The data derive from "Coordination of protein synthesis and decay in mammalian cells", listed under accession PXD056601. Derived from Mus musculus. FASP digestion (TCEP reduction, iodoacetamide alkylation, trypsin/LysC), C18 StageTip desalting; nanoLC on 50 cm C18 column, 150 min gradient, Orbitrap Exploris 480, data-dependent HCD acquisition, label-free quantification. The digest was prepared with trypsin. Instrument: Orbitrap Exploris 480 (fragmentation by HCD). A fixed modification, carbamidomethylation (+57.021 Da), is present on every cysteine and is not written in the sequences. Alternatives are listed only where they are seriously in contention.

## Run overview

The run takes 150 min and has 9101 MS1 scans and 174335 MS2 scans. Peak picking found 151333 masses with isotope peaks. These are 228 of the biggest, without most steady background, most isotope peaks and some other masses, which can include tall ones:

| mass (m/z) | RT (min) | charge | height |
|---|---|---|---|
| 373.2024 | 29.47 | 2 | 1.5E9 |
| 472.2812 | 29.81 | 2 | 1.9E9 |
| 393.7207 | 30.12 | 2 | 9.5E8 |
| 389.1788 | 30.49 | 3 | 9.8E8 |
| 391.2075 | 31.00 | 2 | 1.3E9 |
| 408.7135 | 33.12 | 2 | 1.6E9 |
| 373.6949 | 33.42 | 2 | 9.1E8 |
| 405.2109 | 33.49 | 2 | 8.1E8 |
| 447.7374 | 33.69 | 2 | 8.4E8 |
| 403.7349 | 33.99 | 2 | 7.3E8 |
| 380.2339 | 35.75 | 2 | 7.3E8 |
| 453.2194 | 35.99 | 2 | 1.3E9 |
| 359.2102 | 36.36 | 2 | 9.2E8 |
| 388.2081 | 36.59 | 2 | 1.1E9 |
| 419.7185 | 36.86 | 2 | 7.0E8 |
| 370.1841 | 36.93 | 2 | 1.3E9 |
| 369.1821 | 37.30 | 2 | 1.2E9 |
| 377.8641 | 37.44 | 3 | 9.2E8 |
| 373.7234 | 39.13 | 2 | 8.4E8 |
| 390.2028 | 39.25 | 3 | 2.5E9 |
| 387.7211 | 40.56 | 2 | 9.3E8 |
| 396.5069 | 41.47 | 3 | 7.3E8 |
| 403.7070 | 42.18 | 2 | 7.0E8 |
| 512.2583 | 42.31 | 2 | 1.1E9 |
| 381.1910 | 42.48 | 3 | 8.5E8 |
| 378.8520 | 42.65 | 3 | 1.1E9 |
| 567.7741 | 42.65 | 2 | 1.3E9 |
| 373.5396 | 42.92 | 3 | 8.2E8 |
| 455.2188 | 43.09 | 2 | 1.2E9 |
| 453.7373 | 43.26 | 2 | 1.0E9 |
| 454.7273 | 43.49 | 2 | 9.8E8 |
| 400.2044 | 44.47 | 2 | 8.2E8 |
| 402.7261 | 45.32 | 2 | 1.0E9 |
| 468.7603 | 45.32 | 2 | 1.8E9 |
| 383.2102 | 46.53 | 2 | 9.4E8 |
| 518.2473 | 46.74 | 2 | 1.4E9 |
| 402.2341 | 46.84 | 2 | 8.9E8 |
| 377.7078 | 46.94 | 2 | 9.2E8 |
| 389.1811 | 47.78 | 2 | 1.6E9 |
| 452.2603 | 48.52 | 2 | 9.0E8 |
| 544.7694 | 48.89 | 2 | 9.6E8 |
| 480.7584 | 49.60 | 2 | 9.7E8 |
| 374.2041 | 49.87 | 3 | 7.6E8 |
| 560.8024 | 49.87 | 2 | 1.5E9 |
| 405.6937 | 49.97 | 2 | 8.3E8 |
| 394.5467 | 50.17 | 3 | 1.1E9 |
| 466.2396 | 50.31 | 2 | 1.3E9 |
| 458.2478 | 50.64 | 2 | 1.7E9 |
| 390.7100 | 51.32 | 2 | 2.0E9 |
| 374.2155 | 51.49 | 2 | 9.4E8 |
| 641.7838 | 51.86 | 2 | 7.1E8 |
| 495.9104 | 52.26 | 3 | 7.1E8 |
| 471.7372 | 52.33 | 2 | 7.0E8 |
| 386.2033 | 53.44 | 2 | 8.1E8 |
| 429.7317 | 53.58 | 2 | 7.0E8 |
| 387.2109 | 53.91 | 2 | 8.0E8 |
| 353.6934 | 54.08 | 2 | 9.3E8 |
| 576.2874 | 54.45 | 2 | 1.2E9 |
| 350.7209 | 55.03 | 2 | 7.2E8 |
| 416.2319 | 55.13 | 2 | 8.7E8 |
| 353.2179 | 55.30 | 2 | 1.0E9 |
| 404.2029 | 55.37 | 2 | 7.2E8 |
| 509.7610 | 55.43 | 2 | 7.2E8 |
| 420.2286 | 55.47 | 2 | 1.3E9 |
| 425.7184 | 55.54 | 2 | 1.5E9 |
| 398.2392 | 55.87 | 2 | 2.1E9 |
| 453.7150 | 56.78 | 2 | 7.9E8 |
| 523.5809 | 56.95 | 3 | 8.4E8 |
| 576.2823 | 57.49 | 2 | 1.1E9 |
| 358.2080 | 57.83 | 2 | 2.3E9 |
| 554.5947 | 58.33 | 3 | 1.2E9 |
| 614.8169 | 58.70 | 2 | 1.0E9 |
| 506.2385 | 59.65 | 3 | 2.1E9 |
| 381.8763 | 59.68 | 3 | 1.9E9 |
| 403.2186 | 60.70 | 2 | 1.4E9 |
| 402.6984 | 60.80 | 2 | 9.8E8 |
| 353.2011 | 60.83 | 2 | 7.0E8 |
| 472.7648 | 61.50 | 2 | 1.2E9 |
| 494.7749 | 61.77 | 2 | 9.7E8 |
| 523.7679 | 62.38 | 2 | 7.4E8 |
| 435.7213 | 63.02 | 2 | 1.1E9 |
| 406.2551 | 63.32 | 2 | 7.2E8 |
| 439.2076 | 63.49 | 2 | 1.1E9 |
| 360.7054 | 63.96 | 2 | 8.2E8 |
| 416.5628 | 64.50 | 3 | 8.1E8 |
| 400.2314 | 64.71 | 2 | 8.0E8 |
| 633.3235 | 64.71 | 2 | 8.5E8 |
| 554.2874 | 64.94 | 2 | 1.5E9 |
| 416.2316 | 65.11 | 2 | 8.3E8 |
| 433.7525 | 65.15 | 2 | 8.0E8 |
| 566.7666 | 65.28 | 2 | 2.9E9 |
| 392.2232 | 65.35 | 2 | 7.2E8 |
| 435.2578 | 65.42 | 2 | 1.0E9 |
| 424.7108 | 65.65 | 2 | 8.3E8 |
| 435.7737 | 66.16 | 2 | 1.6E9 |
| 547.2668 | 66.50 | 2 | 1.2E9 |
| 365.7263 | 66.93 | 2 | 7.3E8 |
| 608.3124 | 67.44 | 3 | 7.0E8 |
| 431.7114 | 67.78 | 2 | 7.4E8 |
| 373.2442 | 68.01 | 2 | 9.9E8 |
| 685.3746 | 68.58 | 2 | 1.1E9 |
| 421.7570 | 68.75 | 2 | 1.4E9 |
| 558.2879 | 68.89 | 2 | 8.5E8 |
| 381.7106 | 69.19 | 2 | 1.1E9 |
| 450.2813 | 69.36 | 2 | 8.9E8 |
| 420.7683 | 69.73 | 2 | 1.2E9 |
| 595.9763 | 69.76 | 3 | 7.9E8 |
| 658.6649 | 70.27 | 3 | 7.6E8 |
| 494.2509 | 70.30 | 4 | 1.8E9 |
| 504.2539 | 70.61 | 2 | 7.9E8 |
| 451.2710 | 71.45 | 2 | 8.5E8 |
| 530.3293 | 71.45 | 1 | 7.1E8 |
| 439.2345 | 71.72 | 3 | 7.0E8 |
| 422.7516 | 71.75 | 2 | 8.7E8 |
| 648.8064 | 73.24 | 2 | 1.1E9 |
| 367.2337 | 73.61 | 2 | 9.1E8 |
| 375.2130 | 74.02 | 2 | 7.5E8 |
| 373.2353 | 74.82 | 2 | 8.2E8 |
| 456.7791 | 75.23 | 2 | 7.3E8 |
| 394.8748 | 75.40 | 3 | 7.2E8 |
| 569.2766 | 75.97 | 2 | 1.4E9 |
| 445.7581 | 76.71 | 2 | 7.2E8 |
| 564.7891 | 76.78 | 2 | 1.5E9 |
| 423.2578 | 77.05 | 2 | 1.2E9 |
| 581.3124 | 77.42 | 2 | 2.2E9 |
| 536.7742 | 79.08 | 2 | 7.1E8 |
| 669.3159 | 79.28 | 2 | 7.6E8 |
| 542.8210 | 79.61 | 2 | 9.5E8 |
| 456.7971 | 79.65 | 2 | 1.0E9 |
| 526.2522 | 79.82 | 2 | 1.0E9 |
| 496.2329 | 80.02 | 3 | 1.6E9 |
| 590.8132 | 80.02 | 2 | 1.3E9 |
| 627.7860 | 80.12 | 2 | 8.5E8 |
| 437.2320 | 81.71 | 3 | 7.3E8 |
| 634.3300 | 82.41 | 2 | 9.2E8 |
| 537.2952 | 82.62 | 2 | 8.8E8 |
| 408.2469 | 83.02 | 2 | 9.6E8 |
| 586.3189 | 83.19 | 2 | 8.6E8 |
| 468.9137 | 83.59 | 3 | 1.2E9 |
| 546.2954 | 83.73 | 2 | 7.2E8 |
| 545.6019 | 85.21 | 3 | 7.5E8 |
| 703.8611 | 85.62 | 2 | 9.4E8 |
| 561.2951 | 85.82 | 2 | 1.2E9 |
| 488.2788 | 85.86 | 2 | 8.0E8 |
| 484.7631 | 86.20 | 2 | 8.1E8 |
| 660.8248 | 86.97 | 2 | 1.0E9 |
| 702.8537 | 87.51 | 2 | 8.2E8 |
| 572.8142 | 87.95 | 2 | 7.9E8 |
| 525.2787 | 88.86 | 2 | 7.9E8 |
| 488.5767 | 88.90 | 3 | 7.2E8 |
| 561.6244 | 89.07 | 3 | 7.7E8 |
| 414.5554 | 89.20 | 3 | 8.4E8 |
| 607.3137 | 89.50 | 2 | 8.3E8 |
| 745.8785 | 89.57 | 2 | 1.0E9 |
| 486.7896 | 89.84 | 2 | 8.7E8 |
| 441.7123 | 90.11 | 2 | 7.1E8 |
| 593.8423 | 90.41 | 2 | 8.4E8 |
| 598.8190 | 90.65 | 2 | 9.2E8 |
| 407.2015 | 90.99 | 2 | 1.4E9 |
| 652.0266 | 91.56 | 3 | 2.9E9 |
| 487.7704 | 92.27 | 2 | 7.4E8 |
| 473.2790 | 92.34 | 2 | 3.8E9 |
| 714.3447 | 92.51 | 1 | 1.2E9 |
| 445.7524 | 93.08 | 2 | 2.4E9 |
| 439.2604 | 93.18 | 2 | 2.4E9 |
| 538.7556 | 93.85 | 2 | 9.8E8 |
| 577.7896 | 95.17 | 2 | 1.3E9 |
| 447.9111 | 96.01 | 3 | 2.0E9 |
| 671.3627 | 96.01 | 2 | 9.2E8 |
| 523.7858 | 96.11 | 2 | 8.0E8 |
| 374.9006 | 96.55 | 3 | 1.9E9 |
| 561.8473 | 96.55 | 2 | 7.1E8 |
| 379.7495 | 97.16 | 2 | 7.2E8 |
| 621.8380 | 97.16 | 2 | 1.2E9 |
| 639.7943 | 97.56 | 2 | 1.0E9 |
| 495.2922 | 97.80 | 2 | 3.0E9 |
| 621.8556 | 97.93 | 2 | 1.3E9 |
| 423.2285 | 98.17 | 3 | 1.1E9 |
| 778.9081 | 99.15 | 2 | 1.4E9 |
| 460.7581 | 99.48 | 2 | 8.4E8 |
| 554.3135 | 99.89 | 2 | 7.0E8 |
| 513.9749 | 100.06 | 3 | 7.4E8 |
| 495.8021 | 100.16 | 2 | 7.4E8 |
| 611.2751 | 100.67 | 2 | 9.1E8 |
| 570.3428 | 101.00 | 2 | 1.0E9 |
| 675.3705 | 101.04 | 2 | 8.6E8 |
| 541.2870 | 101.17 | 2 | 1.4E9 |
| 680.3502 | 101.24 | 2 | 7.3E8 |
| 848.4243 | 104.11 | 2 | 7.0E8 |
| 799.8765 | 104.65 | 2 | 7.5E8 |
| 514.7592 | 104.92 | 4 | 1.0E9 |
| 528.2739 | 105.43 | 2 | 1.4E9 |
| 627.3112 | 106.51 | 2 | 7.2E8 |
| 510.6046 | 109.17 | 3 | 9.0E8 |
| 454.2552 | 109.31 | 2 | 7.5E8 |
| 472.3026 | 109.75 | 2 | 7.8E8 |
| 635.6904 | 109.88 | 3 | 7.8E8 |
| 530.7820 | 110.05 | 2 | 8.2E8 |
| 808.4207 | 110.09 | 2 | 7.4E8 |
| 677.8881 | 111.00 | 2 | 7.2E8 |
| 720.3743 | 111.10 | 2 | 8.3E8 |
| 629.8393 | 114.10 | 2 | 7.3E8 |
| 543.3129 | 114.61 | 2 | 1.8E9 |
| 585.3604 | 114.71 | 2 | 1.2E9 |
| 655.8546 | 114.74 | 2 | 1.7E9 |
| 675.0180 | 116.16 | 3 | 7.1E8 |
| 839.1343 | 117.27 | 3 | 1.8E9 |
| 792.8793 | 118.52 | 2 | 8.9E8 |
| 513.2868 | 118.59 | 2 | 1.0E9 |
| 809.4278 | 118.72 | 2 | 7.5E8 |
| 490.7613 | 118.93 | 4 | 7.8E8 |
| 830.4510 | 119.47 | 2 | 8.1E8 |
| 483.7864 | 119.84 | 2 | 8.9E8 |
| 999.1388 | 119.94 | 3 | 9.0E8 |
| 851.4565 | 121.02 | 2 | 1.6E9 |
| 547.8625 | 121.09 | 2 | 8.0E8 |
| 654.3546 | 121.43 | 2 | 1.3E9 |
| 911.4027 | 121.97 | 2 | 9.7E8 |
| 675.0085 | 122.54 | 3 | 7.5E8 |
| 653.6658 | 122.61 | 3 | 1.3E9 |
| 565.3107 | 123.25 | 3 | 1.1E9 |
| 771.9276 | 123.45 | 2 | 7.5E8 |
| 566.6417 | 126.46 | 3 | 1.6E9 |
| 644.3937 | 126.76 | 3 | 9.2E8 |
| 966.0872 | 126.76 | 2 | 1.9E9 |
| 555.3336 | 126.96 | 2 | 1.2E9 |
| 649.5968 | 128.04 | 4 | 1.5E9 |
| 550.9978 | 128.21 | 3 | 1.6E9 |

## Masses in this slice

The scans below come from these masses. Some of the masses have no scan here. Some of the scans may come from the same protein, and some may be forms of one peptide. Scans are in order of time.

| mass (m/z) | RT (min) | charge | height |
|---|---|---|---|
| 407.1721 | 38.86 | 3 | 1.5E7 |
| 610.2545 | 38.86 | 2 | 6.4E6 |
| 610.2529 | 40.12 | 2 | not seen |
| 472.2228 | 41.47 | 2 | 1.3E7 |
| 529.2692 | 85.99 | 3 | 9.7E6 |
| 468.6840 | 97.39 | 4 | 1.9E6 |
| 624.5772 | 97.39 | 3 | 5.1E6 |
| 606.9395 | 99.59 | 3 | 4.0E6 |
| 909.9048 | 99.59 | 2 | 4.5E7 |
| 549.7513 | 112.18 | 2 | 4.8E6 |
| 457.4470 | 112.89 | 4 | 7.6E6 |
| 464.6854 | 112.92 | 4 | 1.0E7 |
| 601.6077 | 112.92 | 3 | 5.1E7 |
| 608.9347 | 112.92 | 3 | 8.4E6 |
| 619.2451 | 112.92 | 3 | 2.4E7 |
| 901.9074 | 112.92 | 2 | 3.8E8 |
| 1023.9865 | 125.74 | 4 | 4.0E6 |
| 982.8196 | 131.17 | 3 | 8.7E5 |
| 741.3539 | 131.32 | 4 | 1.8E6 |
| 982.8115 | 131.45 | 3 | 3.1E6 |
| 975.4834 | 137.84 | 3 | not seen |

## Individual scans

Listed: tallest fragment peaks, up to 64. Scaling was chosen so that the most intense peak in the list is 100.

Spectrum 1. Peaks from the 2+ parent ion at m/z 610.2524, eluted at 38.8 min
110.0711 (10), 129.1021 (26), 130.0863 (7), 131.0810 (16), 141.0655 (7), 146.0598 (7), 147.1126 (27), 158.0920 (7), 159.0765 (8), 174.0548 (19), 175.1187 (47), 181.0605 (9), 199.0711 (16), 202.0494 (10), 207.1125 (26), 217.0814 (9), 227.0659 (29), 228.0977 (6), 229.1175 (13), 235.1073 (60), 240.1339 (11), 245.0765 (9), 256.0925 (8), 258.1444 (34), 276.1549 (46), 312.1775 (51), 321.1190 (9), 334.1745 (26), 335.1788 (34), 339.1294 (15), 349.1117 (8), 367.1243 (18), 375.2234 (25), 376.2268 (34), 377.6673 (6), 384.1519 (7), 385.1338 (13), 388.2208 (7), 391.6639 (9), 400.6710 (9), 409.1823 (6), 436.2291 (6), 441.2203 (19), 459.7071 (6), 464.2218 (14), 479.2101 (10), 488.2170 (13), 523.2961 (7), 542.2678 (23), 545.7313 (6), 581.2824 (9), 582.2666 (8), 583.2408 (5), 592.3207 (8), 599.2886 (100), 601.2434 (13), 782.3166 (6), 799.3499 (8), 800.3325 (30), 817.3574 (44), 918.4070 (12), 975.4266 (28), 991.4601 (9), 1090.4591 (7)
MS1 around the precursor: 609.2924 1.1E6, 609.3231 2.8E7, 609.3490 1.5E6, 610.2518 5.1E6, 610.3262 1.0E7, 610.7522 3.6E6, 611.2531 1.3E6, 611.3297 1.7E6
Best match: EDGTW[Dioxidation]GTEHR
Confidence in the match: strong
Peak labels:
- immonium H, 110.0711
- internal GT-CO, 131.0810
- internal GT-H2O, 141.0655
- y1-NH3+, 158.0920
- internal GT, 159.0765
- y1+, 175.1187
- a2+, 217.0814
- b2-H2O+, 227.0659
- b2+, 245.0765
- y2+, 312.1775
- b4-H2O+, 385.1338
- y6-NH3++, 400.6710
- y6++, 409.1823
- y3+, 441.2203
- y7++, 459.7071
- y8-H2O++, 479.2101
- y8++, 488.2170
- y4+, 542.2678
- y9++, 545.7313
- y5-H2O+, 581.2824
- y5-NH3+, 582.2666
- y5+, 599.2886
- prec-H2O++, 601.2434
- y6-H2O+, 799.3499
- y6-NH3+, 800.3325
- y6+, 817.3574
- y7+, 918.4070
- y8+, 975.4266
- y9+, 1090.4591

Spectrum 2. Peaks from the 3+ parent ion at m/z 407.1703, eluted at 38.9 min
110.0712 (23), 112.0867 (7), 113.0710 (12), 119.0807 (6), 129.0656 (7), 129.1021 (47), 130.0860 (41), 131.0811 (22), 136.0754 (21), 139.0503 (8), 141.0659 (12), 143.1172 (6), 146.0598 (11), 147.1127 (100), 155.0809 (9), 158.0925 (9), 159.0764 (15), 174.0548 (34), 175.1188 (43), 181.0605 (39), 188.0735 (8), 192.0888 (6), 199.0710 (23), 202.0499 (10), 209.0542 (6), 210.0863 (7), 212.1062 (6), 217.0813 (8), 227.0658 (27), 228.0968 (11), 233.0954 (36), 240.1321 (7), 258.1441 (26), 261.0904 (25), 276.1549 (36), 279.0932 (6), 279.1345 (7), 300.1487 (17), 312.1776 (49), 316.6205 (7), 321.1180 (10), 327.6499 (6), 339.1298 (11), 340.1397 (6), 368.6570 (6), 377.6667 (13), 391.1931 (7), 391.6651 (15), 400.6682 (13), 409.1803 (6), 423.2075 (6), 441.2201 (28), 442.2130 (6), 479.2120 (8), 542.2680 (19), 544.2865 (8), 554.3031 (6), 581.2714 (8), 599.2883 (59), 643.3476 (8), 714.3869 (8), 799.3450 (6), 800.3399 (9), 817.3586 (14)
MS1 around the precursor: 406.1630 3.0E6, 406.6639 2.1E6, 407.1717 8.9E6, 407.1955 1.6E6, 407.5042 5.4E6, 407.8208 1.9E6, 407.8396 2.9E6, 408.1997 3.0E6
Same neutral mass as scan 1, in a different charge state and at about the same time. The peaks in common include that scan's y1+, y2+, y3+, y4+, y5+, y6+ and y6++.
Best match: EDGTW[Dioxidation]GTEHR
Confidence in the match: strong
Peak labels:
- immonium H, 110.0712
- immonium R-NH3, 112.0867
- y1-NH3+, 158.0925
- y1+, 175.1188
- y3-H2O++, 212.1062
- a2+, 217.0813
- b2-H2O+, 227.0658
- y5++, 300.1487
- y2+, 312.1776
- y6-NH3++, 400.6682
- y6++, 409.1803
- y3-H2O+, 423.2075
- y3+, 441.2201
- y8-H2O++, 479.2120
- y4+, 542.2680
- y5+, 599.2883
- y6-H2O+, 799.3450
- y6+, 817.3586

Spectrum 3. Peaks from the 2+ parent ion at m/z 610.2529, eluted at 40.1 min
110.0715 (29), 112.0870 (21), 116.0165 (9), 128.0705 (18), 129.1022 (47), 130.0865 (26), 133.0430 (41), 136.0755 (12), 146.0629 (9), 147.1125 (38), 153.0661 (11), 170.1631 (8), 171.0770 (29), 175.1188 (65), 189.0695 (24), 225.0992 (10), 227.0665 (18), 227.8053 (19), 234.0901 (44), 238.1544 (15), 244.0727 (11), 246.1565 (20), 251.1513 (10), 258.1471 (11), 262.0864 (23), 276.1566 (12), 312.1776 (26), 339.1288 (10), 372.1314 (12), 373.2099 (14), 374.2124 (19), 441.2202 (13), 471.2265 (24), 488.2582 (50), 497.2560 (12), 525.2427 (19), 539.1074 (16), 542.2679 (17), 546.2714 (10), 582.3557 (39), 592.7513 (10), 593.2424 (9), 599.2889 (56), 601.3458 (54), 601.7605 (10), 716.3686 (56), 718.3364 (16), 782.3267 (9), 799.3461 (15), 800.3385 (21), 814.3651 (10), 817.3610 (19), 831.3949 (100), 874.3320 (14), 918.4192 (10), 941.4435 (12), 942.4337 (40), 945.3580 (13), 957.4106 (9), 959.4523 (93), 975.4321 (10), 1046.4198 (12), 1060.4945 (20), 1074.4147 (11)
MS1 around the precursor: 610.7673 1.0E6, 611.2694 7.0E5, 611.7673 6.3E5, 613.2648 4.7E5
The same precursor as scan 1. The peaks in common include that scan's y1+, y2+, y3+, y4+, y5+, y6+ and y8+.
Best match: EDGTW[Dioxidation]GTEHR
Confidence in the match: strong
Peak labels:
- immonium H, 110.0715
- immonium R-NH3, 112.0870
- y1+, 175.1188
- b2-H2O+, 227.0665
- y2+, 312.1776
- y3+, 441.2202
- y4-NH3+, 525.2427
- y4+, 542.2679
- y5+, 599.2889
- y6-H2O+, 799.3461
- y6-NH3+, 800.3385
- y6+, 817.3610
- y8-H2O+, 957.4106
- y8+, 975.4321

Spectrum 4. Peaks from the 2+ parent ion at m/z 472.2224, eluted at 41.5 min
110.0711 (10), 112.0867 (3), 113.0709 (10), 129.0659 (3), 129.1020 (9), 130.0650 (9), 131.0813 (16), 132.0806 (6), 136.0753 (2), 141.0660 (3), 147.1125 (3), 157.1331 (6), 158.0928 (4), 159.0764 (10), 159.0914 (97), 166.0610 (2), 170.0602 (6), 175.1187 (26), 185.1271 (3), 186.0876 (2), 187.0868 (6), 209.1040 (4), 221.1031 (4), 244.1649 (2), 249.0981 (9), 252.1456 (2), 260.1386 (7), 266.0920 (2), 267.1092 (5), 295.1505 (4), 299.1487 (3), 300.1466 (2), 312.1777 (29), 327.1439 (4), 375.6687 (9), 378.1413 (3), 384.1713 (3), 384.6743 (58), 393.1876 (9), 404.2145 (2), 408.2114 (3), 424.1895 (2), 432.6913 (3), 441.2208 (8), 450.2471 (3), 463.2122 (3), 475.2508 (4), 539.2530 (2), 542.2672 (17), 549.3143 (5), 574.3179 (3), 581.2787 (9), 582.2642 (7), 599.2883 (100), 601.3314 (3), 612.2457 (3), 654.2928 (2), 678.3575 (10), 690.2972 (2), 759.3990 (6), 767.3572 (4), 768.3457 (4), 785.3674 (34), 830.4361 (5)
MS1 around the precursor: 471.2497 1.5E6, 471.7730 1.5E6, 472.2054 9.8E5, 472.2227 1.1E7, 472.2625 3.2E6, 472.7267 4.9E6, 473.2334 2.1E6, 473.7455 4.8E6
Compared with scan 2, this peptide measures about 276.06 Da lighter. Recurring here: that scan's y1+, y2+, y3+, y4+, y5+ and y5++.
Best match: GTWGTEHR
Confidence in the match: very strong
Peak labels:
- immonium H, 110.0711
- immonium R-NH3, 112.0867
- a2+, 131.0813
- b2-H2O+, 141.0660
- y1-NH3+, 158.0928
- b2+, 159.0764
- immonium W, 159.0914
- y1+, 175.1187
- internal EH-H2O, 249.0981
- internal EH, 267.1092
- y2-NH3+, 295.1505
- y5++, 300.1466
- y2+, 312.1777
- b3-H2O+, 327.1439
- y6-NH3++, 384.6743
- y6++, 393.1876
- y3-NH3+, 424.1895
- y3+, 441.2208
- prec-H2O++, 463.2122
- y4+, 542.2672
- y5-H2O+, 581.2787
- y5-NH3+, 582.2642
- y5+, 599.2883
- y6-H2O+, 767.3572
- y6-NH3+, 768.3457
- y6+, 785.3674

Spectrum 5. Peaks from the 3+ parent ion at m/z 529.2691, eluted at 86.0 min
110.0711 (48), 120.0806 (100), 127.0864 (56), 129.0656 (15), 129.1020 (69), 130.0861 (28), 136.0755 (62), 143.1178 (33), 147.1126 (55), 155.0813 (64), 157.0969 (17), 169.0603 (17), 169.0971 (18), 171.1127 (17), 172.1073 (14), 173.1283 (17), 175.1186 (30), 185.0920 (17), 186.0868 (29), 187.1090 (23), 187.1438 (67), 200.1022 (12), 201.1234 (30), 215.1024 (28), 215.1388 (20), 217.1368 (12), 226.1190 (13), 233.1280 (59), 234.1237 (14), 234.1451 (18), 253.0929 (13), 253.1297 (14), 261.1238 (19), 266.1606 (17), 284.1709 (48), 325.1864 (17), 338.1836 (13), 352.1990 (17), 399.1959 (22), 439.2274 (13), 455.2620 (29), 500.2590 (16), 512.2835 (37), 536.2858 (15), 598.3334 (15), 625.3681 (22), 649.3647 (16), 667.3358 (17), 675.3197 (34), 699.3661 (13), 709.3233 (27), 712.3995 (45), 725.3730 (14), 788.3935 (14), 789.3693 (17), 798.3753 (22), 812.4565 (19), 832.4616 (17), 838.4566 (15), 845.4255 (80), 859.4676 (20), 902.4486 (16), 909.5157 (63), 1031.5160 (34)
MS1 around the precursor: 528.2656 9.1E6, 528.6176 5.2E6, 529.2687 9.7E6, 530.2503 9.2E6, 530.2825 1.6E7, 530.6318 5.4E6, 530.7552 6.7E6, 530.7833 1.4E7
Best match: QAAVGQGDFSLLDHK
Confidence in the match: very strong
Peak labels:
- immonium H, 110.0711
- immonium F, 120.0806
- y1-H2O+, 129.1020
- y1-NH3+, 130.0861
- y1+, 147.1126
- a2+, 172.1073
- b2+, 200.1022
- b3-H2O+, 253.1297
- y2-H2O+, 266.1606
- y2+, 284.1709
- b4-H2O+, 352.1990
- y3+, 399.1959
- y12+++, 439.2274
- y4+, 512.2835
- y5+, 625.3681
- b8-H2O+, 709.3233
- y6+, 712.3995
- y7+, 859.4676
- y9+, 1031.5160

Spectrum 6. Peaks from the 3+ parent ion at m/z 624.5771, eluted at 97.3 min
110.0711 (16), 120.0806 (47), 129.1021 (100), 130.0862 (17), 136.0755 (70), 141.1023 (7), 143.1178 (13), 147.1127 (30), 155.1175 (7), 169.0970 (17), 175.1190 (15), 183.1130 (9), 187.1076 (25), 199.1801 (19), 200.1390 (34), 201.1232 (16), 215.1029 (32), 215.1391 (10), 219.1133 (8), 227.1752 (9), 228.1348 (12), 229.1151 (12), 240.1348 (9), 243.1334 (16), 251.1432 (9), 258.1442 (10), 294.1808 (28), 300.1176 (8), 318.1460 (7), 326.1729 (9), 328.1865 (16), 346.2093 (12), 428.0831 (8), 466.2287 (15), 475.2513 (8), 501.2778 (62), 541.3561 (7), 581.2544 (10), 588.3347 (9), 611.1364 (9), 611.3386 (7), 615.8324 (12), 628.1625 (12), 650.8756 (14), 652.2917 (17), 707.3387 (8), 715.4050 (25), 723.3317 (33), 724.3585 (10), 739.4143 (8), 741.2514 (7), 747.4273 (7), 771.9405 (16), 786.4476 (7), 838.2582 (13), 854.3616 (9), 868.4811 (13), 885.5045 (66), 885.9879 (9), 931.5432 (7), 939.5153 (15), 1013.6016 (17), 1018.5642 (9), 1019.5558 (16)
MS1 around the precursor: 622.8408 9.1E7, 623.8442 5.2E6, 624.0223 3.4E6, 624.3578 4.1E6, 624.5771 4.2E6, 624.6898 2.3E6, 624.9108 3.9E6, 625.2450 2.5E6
Best match: LNM[Oxidation]EAINYMAADGDFK with an iron(III) ion in place of three protons (+52.911 Da) (unlocalised)
Confidence in the match: strong
Peak labels:
- immonium F, 120.0806
- y1-H2O+, 129.1021
- y1-NH3+, 130.0862
- immonium Y, 136.0755
- y1+, 147.1127
- a2+, 200.1390
- b2+, 228.1348
- y2+, 294.1808
- y4+, 466.2287
- y5+, 581.2544
- b5-NH3+, 611.1364
- b5+, 628.1625
- y6+, 652.2917
- y7+, 723.3317
- b6+, 741.2514
- b7-NH3+, 838.2582
- y8+, 854.3616

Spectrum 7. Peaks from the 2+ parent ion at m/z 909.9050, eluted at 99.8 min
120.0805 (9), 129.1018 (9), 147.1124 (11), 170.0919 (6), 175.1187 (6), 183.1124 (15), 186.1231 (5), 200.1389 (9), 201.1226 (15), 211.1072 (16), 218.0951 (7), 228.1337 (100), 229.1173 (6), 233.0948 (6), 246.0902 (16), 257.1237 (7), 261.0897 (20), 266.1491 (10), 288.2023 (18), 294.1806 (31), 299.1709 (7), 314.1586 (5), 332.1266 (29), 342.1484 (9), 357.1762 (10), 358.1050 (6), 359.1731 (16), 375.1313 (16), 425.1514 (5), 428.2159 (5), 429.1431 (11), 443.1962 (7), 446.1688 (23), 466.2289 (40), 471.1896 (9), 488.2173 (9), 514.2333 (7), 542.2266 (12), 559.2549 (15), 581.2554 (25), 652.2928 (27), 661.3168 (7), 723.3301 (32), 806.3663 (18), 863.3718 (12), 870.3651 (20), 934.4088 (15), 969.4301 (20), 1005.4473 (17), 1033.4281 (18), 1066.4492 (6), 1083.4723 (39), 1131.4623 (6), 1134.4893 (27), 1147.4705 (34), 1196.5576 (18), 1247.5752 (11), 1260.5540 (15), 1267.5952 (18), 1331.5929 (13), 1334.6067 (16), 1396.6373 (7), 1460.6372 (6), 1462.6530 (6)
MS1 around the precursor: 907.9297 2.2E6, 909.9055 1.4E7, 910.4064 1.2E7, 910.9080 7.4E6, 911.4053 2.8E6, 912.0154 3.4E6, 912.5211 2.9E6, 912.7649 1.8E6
Against scan 6, this peptide measures about 52.91 Da lighter. Recurring here: scan 6's b2+, y1+, y2+, y4+, y5+, y6+ and y7+.
Best match: LNMEAINYM[Oxidation]AADGDFK
Confidence in the match: very strong
Peak labels:
- immonium F, 120.0805
- y1-H2O+, 129.1018
- y1+, 147.1124
- a2+, 200.1389
- b2-NH3+, 211.1072
- internal NM-CO, 218.0951
- b2+, 228.1337
- internal ME-CO, 233.0948
- internal NM, 246.0902
- internal ME, 261.0897
- y2+, 294.1806
- internal AIN, 299.1709
- internal MEA, 332.1266
- b3-NH3+, 342.1484
- b3+, 359.1731
- internal NME, 375.1313
- internal NYM[Oxidation], 425.1514
- internal EAIN, 428.2159
- internal NMEA, 446.1688
- y4+, 466.2289
- b4-NH3+, 471.1896
- b4+, 488.2173
- b5-NH3+, 542.2266
- b5+, 559.2549
- y5+, 581.2554
- y6+, 652.2928
- y7+, 723.3301
- y8-CH4SO+, 806.3663
- y8+, 870.3651
- y9-CH4SO+, 969.4301
- y9+, 1033.4281
- y10-CH4SO+, 1083.4723
- y10+, 1147.4705
- y11-CH4SO+, 1196.5576
- y11+, 1260.5540
- y12-CH4SO+, 1267.5952
- y12+, 1331.5929
- y13-CH4SO+, 1396.6373
- y13+, 1460.6372

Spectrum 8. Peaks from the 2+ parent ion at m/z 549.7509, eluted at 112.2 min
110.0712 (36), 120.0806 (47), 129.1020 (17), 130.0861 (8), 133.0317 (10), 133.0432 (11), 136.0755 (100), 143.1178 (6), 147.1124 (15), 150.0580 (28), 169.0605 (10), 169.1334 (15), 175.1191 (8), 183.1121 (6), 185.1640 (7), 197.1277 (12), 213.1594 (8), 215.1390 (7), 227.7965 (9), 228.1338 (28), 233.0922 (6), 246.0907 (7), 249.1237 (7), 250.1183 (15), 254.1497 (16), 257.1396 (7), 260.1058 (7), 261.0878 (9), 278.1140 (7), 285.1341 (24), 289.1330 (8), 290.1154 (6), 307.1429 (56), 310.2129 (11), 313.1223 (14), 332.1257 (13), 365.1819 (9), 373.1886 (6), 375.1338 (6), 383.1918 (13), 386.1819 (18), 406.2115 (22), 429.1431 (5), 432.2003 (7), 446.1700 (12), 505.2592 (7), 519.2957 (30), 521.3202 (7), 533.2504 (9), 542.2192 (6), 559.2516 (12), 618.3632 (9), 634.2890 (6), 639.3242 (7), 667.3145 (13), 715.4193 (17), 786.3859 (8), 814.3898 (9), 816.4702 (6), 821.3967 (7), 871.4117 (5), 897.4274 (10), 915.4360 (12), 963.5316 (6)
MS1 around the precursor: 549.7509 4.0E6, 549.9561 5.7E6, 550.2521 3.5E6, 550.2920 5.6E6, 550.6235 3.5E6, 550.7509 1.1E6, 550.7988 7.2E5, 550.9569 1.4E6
Compared with scan 7, this peptide measures about 720.31 Da lighter. Shared peaks include that scan's b2+ and b5+. Shifted by that mass: scan 7's y8+ to 150.0580 (y1+ here), y9+ to 313.1223 (y2+ here).
Best match: LNMEAINYM
Confidence in the match: weak
Peak labels:
- immonium Y, 136.0755
- y1+, 150.0580
- b2+, 228.1338
- y2+, 313.1223
- internal MEA, 332.1257
- internal NME, 375.1338
- internal NMEA, 446.1700
- b5-NH3+, 542.2192
- b5+, 559.2516
- b7+, 786.3859

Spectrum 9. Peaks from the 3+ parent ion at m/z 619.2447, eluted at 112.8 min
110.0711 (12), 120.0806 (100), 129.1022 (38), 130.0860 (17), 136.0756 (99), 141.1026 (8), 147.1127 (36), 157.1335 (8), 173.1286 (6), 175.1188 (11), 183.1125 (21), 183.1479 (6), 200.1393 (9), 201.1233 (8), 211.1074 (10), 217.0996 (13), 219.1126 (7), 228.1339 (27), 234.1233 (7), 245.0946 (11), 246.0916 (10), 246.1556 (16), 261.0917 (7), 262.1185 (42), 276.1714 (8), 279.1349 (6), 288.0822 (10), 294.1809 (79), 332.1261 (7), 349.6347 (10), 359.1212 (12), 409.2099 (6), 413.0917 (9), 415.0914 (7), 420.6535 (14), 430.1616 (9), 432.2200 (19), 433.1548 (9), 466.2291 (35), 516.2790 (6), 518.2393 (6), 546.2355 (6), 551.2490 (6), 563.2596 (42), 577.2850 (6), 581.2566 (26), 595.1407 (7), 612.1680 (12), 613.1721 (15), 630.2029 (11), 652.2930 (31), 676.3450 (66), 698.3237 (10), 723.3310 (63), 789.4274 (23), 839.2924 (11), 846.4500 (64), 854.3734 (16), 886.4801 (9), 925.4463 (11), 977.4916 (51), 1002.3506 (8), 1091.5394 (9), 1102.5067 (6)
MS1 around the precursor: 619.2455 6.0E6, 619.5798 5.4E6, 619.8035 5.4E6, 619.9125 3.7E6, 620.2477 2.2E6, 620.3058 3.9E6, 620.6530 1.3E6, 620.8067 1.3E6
Relative to scan 6, the neutral mass is about 16.00 Da lighter. The peaks in common include scan 6's b2+, y1+, y2+, y4+, y5+, y6+, y7+ and y8+. Shifted by that mass: that scan's b5+ to 612.1680.
Best match: LNMEAINYMAADGDFK, carrying an iron(III) ion in place of three protons (+52.911 Da) at an undetermined site
Confidence in the match: strong
Peak labels:
- immonium F, 120.0806
- y1-H2O+, 129.1022
- y1-NH3+, 130.0860
- immonium Y, 136.0756
- y1+, 147.1127
- a2+, 200.1393
- b2-NH3+, 211.1074
- b2+, 228.1339
- internal NM, 246.0916
- y2-H2O+, 276.1714
- internal DGD, 288.0822
- y2+, 294.1809
- internal ADGD, 359.1212
- y3+, 409.2099
- y4+, 466.2291
- y5+, 581.2566
- b5-NH3+, 595.1407
- b5+, 612.1680
- y6+, 652.2930
- y7+, 723.3310
- b7+, 839.2924
- y8+, 854.3734
- b8+, 1002.3506

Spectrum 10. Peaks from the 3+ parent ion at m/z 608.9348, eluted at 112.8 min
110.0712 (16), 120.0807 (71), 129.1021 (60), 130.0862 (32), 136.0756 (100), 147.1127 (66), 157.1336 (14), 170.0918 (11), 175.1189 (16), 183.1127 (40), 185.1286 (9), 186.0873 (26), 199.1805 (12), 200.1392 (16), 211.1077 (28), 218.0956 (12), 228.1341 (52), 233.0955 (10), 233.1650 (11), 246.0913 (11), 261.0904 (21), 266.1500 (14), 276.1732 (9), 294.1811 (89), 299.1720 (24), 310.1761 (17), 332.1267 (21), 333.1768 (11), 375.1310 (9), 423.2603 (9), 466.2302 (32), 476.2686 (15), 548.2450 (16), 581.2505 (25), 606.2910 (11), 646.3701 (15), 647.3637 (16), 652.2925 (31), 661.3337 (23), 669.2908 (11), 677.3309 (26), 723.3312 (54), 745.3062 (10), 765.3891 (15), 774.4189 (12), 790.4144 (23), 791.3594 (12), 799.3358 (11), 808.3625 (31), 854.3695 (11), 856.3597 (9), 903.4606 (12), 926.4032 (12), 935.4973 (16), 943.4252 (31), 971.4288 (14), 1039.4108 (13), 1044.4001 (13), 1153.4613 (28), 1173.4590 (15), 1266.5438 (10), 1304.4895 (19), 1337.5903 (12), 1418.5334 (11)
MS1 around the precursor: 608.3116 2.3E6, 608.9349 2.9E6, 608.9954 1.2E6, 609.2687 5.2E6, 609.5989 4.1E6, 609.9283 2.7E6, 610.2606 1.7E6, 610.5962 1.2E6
Best match: not identified

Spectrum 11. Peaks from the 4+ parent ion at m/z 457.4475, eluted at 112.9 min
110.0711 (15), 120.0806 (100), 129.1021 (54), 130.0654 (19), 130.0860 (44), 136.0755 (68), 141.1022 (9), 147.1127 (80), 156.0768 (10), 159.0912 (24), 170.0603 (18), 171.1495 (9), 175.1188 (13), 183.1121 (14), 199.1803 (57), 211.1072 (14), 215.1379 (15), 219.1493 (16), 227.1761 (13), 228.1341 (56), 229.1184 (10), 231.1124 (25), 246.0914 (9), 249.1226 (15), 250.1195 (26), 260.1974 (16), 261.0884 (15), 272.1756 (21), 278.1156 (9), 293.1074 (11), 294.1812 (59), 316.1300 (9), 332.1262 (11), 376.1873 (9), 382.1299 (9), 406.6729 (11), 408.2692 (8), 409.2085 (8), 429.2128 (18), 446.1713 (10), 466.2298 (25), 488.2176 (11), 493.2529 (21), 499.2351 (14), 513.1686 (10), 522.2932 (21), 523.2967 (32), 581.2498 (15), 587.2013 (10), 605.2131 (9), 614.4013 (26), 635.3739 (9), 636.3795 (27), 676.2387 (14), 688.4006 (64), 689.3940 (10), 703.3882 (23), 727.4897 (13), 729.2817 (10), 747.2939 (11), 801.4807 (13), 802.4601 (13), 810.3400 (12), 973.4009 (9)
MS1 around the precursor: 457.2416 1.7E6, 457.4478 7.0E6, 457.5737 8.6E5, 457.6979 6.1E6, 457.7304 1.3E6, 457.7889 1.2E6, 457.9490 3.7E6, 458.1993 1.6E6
Relative to scan 7, the neutral mass is about 7.97 Da heavier. Shared peaks include scan 7's b2+, b4+, y1+, y2+ and y4+.
Best match: LNMEAINYMAADGDFK + an aluminium ion in place of three protons (+23.958 Da) (site open)
Confidence in the match: strong
Peak labels:
- immonium F, 120.0806
- y1-H2O+, 129.1021
- y1-NH3+, 130.0860
- immonium Y, 136.0755
- y1+, 147.1127
- b2-NH3+, 211.1072
- b2+, 228.1341
- y2+, 294.1812
- internal MEA, 332.1262
- y3+, 409.2085
- internal NMEA, 446.1713
- y4+, 466.2298
- b4+, 488.2176
- y5-H2O+, 587.2013
- y5+, 605.2131
- y7-H2O+, 729.2817
- y7+, 747.2939

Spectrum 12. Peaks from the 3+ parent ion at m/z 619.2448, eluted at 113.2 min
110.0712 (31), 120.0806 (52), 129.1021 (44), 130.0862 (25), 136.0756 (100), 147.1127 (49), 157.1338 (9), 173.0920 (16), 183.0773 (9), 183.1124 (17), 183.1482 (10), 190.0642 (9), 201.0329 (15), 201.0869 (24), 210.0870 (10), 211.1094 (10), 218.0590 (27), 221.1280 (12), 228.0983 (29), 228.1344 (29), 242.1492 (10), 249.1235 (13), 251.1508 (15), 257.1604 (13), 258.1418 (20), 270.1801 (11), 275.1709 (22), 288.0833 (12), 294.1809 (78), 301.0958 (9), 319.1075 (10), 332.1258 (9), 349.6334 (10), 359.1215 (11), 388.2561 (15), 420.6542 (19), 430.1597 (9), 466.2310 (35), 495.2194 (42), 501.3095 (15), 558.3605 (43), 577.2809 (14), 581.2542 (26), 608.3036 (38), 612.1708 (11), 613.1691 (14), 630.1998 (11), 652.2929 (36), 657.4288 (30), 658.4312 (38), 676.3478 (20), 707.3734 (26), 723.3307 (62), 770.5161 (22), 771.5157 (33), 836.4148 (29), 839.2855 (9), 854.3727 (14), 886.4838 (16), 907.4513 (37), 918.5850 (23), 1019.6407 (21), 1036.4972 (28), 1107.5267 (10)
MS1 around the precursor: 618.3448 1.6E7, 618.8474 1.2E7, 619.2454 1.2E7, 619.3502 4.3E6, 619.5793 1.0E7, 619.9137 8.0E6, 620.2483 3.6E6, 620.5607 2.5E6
The same precursor as scan 9 and at about the same time. Recurring here: scan 9's b7+, y1+, y2+, y4+, y5+, y6+, y7+ and y8+.
Best match: LNMEAINYMAADGDFK plus an iron(III) ion in place of three protons (+52.911 Da), site not determined
Confidence in the match: strong
Peak labels:
- immonium F, 120.0806
- y1-H2O+, 129.1021
- y1-NH3+, 130.0862
- immonium Y, 136.0756
- y1+, 147.1127
- b2-NH3+, 211.1094
- b2+, 228.1344
- internal DGD, 288.0833
- y2+, 294.1809
- internal ADGD, 359.1215
- y4+, 466.2310
- y5+, 581.2542
- b5+, 612.1708
- y6+, 652.2929
- y7+, 723.3307
- b7+, 839.2855
- y8+, 854.3727

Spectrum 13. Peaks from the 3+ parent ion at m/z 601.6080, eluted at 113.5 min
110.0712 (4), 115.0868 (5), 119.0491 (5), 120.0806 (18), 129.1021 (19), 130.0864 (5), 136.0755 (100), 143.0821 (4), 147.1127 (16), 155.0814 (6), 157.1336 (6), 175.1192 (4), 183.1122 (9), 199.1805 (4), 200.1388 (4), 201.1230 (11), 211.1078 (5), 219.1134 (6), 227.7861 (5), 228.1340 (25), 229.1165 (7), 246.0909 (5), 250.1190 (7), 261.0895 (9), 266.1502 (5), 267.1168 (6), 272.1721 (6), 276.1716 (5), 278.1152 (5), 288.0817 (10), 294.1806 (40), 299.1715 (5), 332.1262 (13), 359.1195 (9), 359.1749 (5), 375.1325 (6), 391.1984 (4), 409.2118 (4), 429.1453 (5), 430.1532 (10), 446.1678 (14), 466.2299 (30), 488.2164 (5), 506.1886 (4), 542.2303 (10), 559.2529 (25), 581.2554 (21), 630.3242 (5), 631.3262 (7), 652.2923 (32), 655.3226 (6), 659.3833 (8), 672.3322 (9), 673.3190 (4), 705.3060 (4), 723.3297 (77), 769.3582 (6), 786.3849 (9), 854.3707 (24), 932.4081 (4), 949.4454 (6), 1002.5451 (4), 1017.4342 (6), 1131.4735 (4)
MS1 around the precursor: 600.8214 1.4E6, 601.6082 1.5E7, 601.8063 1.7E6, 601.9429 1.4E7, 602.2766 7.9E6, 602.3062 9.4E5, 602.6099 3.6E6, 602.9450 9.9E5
Compared with scan 7, the neutral mass is about 15.99 Da lighter. The peaks in common include scan 7's b4+, b5+, y1+, y2+, y4+, y5+, y6+ and y7+. Shifted by that mass: that scan's y8+ to 854.3707, y9+ to 1017.4342, y10+ to 1131.4735.
Best match: LNMEAINYMAADGDFK
Confidence in the match: very strong
Peak labels:
- internal AA-CO, 115.0868
- immonium F, 120.0806
- y1-H2O+, 129.1021
- y1-NH3+, 130.0864
- immonium Y, 136.0755
- internal AA, 143.0821
- y1+, 147.1127
- a2+, 200.1388
- b2-NH3+, 211.1078
- b2+, 228.1340
- internal NM, 246.0909
- internal NY-CO, 250.1190
- internal ME, 261.0895
- y2-H2O+, 276.1716
- internal NY, 278.1152
- internal DGD, 288.0817
- y2+, 294.1806
- internal AIN, 299.1715
- internal MEA, 332.1262
- internal ADGD, 359.1195
- b3+, 359.1749
- internal NME, 375.1325
- y3-H2O+, 391.1984
- y3+, 409.2118
- internal NMEA, 446.1678
- y4+, 466.2299
- b4+, 488.2164
- b5-NH3+, 542.2303
- b5+, 559.2529
- y5+, 581.2554
- y6+, 652.2923
- b6+, 672.3322
- y7+, 723.3297
- b7-NH3+, 769.3582
- b7+, 786.3849
- y8+, 854.3707
- b8+, 949.4454
- y9+, 1017.4342
- y10+, 1131.4735

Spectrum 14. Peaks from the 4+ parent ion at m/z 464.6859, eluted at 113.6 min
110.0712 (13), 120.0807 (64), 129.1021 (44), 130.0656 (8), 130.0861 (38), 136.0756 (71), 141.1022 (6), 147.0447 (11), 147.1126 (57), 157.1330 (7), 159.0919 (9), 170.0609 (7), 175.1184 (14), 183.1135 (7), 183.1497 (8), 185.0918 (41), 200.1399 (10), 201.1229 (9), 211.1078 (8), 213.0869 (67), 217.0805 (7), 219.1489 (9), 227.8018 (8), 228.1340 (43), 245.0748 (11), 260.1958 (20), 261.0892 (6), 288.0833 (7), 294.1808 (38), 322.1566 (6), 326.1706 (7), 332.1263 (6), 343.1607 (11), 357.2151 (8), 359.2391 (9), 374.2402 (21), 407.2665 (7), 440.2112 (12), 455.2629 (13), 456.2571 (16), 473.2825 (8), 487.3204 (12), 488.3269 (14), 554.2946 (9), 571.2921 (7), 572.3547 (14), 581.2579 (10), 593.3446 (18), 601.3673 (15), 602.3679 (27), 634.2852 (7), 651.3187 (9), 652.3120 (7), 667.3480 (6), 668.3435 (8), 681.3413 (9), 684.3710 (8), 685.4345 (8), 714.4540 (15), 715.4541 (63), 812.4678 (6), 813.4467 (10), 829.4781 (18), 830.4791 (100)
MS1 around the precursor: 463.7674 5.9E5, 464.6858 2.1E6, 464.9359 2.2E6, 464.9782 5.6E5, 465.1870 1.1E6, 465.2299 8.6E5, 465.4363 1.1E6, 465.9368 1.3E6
Best match: LNMEAINYMAADGDFK and an iron(III) ion in place of three protons (+52.911 Da), position not fixed by the fragments
Confidence in the match: weak
Peak labels:
- immonium F, 120.0807
- y1-H2O+, 129.1021
- y1-NH3+, 130.0861
- immonium Y, 136.0756
- y1+, 147.1126
- a2+, 200.1399
- b2-NH3+, 211.1078
- b2+, 228.1340
- internal DGD, 288.0833
- y2+, 294.1808
- y5+, 581.2579
- y6-H2O+, 634.2852

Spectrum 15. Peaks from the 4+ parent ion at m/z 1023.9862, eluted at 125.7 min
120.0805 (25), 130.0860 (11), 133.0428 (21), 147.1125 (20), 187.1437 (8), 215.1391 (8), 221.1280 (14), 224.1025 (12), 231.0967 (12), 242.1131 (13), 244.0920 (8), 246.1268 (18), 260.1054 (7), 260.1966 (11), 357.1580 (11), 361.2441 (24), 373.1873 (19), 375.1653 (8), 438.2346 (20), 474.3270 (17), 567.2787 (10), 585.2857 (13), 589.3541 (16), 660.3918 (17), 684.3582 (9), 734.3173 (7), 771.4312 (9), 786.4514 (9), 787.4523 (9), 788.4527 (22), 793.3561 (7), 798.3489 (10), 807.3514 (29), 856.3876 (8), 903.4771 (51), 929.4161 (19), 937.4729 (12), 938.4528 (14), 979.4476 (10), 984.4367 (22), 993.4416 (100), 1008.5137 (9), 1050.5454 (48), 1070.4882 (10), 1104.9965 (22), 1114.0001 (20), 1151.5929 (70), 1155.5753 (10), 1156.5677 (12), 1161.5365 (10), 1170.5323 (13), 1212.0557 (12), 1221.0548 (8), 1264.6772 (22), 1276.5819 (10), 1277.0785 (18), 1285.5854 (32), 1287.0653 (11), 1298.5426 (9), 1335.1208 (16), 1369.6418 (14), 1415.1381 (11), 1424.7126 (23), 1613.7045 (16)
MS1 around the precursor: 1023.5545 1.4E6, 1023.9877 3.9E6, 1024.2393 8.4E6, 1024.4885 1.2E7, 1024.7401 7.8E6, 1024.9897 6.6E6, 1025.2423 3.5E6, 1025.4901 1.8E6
Best match: EDGTWGTEHREPAFPFQPGSITEVCITFDQADLTIK
Confidence in the match: very strong
Peak labels:
- immonium F, 120.0805
- y1-NH3+, 130.0860
- immonium C(cam), 133.0428
- y1+, 147.1125
- internal IT-CO, 187.1437
- internal IT, 215.1391
- internal PGS-H2O, 224.1025
- internal TE, 231.0967
- internal PGS, 242.1131
- internal DQ, 244.0920
- internal VC, 260.1054
- y2+, 260.1966
- y3+, 361.2441
- internal PFQ, 373.1873
- y4+, 474.3270
- internal PGSITE, 585.2857
- y5+, 589.3541
- y6+, 660.3918
- y7-NH3+, 771.4312
- y7+, 788.4527
- b14-H2O++, 798.3489
- b14++, 807.3514
- y8+, 903.4771
- b16++, 929.4161
- b17-H2O++, 984.4367
- b17++, 993.4416
- y9+, 1050.5454
- b19++, 1070.4882
- b20-H2O++, 1104.9965
- b20++, 1114.0001
- y10+, 1151.5929
- b21-H2O++, 1161.5365
- b21++, 1170.5323
- b22-H2O++, 1212.0557
- b22++, 1221.0548
- y11+, 1264.6772
- b23-H2O++, 1276.5819
- b23-NH3++, 1277.0785
- b23++, 1285.5854
- b11+, 1298.5426
- b24++, 1335.1208
- b25++, 1415.1381
- y12+, 1424.7126
- b14+, 1613.7045

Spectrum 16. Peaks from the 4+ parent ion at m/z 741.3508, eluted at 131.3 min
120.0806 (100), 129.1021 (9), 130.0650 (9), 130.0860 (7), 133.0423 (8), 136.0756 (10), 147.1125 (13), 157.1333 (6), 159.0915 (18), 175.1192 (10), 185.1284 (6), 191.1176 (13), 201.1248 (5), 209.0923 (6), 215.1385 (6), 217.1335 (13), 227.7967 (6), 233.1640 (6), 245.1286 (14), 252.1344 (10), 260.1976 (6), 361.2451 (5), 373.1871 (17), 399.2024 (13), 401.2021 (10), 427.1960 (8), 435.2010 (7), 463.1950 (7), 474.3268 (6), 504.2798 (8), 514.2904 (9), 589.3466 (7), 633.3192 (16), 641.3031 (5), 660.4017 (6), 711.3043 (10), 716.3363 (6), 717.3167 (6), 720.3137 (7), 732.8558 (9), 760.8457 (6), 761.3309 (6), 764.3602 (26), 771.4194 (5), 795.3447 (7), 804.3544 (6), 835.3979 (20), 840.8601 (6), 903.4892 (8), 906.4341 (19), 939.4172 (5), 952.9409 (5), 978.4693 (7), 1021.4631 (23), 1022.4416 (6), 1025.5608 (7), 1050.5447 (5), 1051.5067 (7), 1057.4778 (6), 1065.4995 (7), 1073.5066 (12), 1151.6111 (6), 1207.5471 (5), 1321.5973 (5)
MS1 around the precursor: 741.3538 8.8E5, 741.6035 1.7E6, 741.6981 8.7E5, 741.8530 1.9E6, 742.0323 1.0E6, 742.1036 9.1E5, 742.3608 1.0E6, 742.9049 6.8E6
Best match: EPAFPFQPGSITEVCITFDQADLTIK and a calcium ion in place of two protons (+37.947 Da), position not fixed by the fragments
Confidence in the match: weak
Peak labels:
- immonium F, 120.0806
- y1-H2O+, 129.1021
- y1-NH3+, 130.0860
- immonium C(cam), 133.0423
- y1+, 147.1125
- b2-H2O+, 209.0923
- y2+, 260.1976
- y3+, 361.2451
- internal PFQ, 373.1871
- internal ADLT, 401.2021
- b4-H2O+, 427.1960
- y4+, 474.3268
- y5+, 589.3466
- y6+, 660.4017
- y7-NH3+, 771.4194
- y8+, 903.4892
- y16++, 952.9409
- y9+, 1050.5447
- y19++, 1073.5066
- y10+, 1151.6111

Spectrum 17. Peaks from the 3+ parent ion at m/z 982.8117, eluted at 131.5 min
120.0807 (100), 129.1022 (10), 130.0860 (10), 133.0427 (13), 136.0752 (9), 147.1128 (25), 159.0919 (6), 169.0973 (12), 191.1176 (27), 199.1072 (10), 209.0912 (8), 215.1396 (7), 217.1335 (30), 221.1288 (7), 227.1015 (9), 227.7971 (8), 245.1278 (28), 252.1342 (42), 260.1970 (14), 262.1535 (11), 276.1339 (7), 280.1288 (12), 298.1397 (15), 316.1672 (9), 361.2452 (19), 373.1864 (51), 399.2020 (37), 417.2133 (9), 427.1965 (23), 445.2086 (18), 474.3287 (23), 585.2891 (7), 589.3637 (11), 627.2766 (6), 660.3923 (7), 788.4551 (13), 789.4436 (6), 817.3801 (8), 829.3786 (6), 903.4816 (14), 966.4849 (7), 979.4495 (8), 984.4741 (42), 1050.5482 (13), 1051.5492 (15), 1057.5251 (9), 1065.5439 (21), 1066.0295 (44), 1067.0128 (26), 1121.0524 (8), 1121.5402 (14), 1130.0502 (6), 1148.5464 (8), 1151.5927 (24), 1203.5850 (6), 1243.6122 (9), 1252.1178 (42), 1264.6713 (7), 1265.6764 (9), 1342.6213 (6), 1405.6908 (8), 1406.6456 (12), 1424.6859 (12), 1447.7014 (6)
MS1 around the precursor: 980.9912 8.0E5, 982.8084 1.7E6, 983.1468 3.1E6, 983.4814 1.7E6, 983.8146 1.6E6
Relative to scan 15, the neutral mass is about 1146.50 Da lighter. Shared peaks include that scan's y3+, y4+, y6+, y7+, y8+, y9+, y10+ and y11+.
Best match: EPAFPFQPGSITEVCITFDQADLTIK with a sodium ion in place of a proton (+21.982 Da); the site is not settled
Confidence in the match: strong
Peak labels:
- immonium F, 120.0807
- y1-H2O+, 129.1022
- y1-NH3+, 130.0860
- immonium C(cam), 133.0427
- y1+, 147.1128
- internal PA, 169.0973
- a2+, 199.1072
- b2-H2O+, 209.0912
- internal IT, 215.1396
- internal FP-CO, 217.1335
- b2+, 227.1015
- internal FP, 245.1278
- y2+, 260.1970
- internal FQ, 276.1339
- b3-H2O+, 280.1288
- b3+, 298.1397
- internal PAF, 316.1672
- y3+, 361.2452
- internal PFQ, 373.1864
- a4+, 417.2133
- b4-H2O+, 427.1965
- b4+, 445.2086
- y4+, 474.3287
- y6+, 660.3923
- y7+, 788.4551
- b7+, 817.3801
- y8+, 903.4816
- y9+, 1050.5482
- y9+ M+1, 1051.5492
- y20-NH3++, 1121.0524
- y10+, 1151.5927
- y11+, 1264.6713
- y11+ M+1, 1265.6764

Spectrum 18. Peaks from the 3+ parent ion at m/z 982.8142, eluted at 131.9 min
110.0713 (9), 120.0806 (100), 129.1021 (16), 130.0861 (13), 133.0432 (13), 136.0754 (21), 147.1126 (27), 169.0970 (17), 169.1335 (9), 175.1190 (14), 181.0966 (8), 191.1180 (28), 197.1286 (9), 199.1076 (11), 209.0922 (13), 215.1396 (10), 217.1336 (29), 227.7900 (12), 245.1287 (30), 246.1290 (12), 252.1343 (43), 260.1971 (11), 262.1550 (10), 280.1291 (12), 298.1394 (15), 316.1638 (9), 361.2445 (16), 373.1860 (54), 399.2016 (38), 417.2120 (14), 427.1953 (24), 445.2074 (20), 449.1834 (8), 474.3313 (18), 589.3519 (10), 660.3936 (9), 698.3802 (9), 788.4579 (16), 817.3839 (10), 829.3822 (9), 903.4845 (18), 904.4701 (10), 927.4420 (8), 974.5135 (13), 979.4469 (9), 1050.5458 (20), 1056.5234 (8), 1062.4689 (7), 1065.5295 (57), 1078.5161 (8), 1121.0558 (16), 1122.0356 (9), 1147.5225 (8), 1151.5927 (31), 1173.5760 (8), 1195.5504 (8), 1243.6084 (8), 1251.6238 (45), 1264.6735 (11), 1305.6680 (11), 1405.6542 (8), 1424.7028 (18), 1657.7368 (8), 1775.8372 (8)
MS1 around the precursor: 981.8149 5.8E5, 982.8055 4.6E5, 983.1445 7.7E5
Same precursor as scan 17 and at about the same time. Shared peaks include scan 17's y3+, y4+, y6+, y7+, y8+, y9+, y10+ and y11+.
Best match: EPAFPFQPGSITEVCITFDQADLTIK + a sodium ion in place of a proton (+21.982 Da) (site open)
Confidence in the match: strong
Peak labels:
- immonium F, 120.0806
- y1-H2O+, 129.1021
- y1-NH3+, 130.0861
- immonium C(cam), 133.0432
- y1+, 147.1126
- internal PA, 169.0970
- internal IT-H2O, 197.1286
- a2+, 199.1076
- b2-H2O+, 209.0922
- internal IT, 215.1396
- internal FP-CO, 217.1336
- internal FP, 245.1287
- y2+, 260.1971
- b3-H2O+, 280.1291
- b3+, 298.1394
- internal PAF, 316.1638
- y3+, 361.2445
- internal PFQ, 373.1860
- a4+, 417.2120
- b4-H2O+, 427.1953
- b4+, 445.2074
- y4+, 474.3313
- y5+, 589.3519
- y6+, 660.3936
- y7+, 788.4579
- b7+, 817.3839
- y14-NH3++, 829.3822
- y8+, 903.4845
- y9+, 1050.5458
- y19-H2O++, 1056.5234
- y19++, 1065.5295
- y20-NH3++, 1121.0558
- y10+, 1151.5927
- y22++, 1251.6238
- y11+, 1264.6735
- b13-H2O+, 1405.6542
- y12+, 1424.7028
- y15+, 1775.8372

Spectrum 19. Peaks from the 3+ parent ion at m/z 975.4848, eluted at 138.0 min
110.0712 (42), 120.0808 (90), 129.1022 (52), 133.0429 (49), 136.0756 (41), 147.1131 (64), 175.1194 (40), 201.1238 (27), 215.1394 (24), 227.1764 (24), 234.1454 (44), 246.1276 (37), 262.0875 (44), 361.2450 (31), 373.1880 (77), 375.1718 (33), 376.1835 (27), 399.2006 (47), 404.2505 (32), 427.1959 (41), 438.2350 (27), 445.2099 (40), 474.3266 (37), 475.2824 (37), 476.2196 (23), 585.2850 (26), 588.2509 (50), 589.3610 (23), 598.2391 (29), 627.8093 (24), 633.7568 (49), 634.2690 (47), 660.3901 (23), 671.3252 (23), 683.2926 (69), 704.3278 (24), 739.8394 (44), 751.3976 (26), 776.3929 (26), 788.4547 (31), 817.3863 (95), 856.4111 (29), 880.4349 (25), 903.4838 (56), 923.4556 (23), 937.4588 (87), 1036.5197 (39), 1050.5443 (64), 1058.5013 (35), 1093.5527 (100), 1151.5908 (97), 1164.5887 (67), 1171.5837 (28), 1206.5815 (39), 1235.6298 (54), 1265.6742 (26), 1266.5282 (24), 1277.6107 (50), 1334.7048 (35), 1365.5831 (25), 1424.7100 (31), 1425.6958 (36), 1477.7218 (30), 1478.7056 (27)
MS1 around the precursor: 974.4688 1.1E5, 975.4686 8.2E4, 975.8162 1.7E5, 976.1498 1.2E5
Compared with scan 17, this peptide measures about 21.98 Da lighter. The peaks in common include that scan's y1+, y3+, y4+, y6+, y7+, y8+, y9+ and y10+.
Best match: EPAFPFQPGSITEVCITFDQADLTIK
Confidence in the match: very strong
Peak labels:
- immonium F, 120.0808
- y1-H2O+, 129.1022
- immonium C(cam), 133.0429
- y1+, 147.1131
- y3+, 361.2450
- internal PFQ, 373.1880
- internal CIT, 375.1718
- b4-H2O+, 427.1959
- b4+, 445.2099
- y4+, 474.3266
- internal PGSITE, 585.2850
- y5+, 589.3610
- y6+, 660.3901
- b6-H2O+, 671.3252
- y7+, 788.4547
- b7+, 817.3863
- y8+, 903.4838
- y9+, 1050.5443
- b10+, 1058.5013
- y10+, 1151.5908
- b11+, 1171.5837
- y12+, 1424.7100

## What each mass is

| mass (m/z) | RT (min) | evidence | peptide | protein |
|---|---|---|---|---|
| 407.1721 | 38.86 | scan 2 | EDGTW[Dioxidation]GTEHR | Lgals1 |
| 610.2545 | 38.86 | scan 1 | EDGTW[Dioxidation]GTEHR | Lgals1 |
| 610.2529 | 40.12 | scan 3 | EDGTW[Dioxidation]GTEHR | Lgals1 |
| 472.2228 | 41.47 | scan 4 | GTWGTEHR | Lgals1 |
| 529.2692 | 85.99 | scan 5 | QAAVGQGDFSLLDHK | Sco2 |
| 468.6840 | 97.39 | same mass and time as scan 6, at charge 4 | LNM[Oxidation]EAINYMAADGDFK with an iron(III) ion in place of three protons (+52.911 Da) (unlocalised) | Lgals1 |
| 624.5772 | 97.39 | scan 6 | LNM[Oxidation]EAINYMAADGDFK, carrying an iron(III) ion in place of three protons (+52.911 Da) at an undetermined site | Lgals1 |
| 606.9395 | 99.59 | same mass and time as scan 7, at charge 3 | LNMEAINYM[Oxidation]AADGDFK | Lgals1 |
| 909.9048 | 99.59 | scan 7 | LNMEAINYM[Oxidation]AADGDFK | Lgals1 |
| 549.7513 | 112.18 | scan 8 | LNMEAINYM (uncertain) | Lgals1, if the peptide is right |
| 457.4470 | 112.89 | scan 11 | LNMEAINYMAADGDFK with an aluminium ion in place of three protons (+23.958 Da) (unlocalised) | Lgals1 |
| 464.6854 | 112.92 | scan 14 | LNMEAINYMAADGDFK with an iron(III) ion in place of three protons (+52.911 Da); the site is not settled (only a guess) | Lgals1, if the peptide is right |
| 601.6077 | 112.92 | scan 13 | LNMEAINYMAADGDFK | Lgals1 |
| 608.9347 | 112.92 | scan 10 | unknown | - |
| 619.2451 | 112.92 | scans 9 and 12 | LNMEAINYMAADGDFK, carrying an iron(III) ion in place of three protons (+52.911 Da) at an undetermined site | Lgals1 |
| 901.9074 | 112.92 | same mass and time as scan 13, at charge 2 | LNMEAINYMAADGDFK | Lgals1 |
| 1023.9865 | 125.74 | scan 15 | EDGTWGTEHREPAFPFQPGSITEVCITFDQADLTIK | Lgals1 |
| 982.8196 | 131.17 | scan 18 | EPAFPFQPGSITEVCITFDQADLTIK with a sodium ion in place of a proton (+21.982 Da) (unlocalised) | Lgals1 |
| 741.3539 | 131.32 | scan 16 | EPAFPFQPGSITEVCITFDQADLTIK with a calcium ion in place of two protons (+37.947 Da) (unlocalised) (only a guess) | Lgals1, if the peptide is right |
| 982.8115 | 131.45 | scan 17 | EPAFPFQPGSITEVCITFDQADLTIK plus a sodium ion in place of a proton (+21.982 Da), site not determined | Lgals1 |
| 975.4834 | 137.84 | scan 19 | EPAFPFQPGSITEVCITFDQADLTIK | Lgals1 |

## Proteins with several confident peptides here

- Scans 1, 2, 3, 4, 6, 7, 9, 11, 12, 13, 15, 17, 18 and 19: 5 peptides of Galectin-1 (Lgals1, P16045). These scans cover residues 65-100 and 113-128 of its 135 residues. Scans 8, 14 and 16 may belong here too.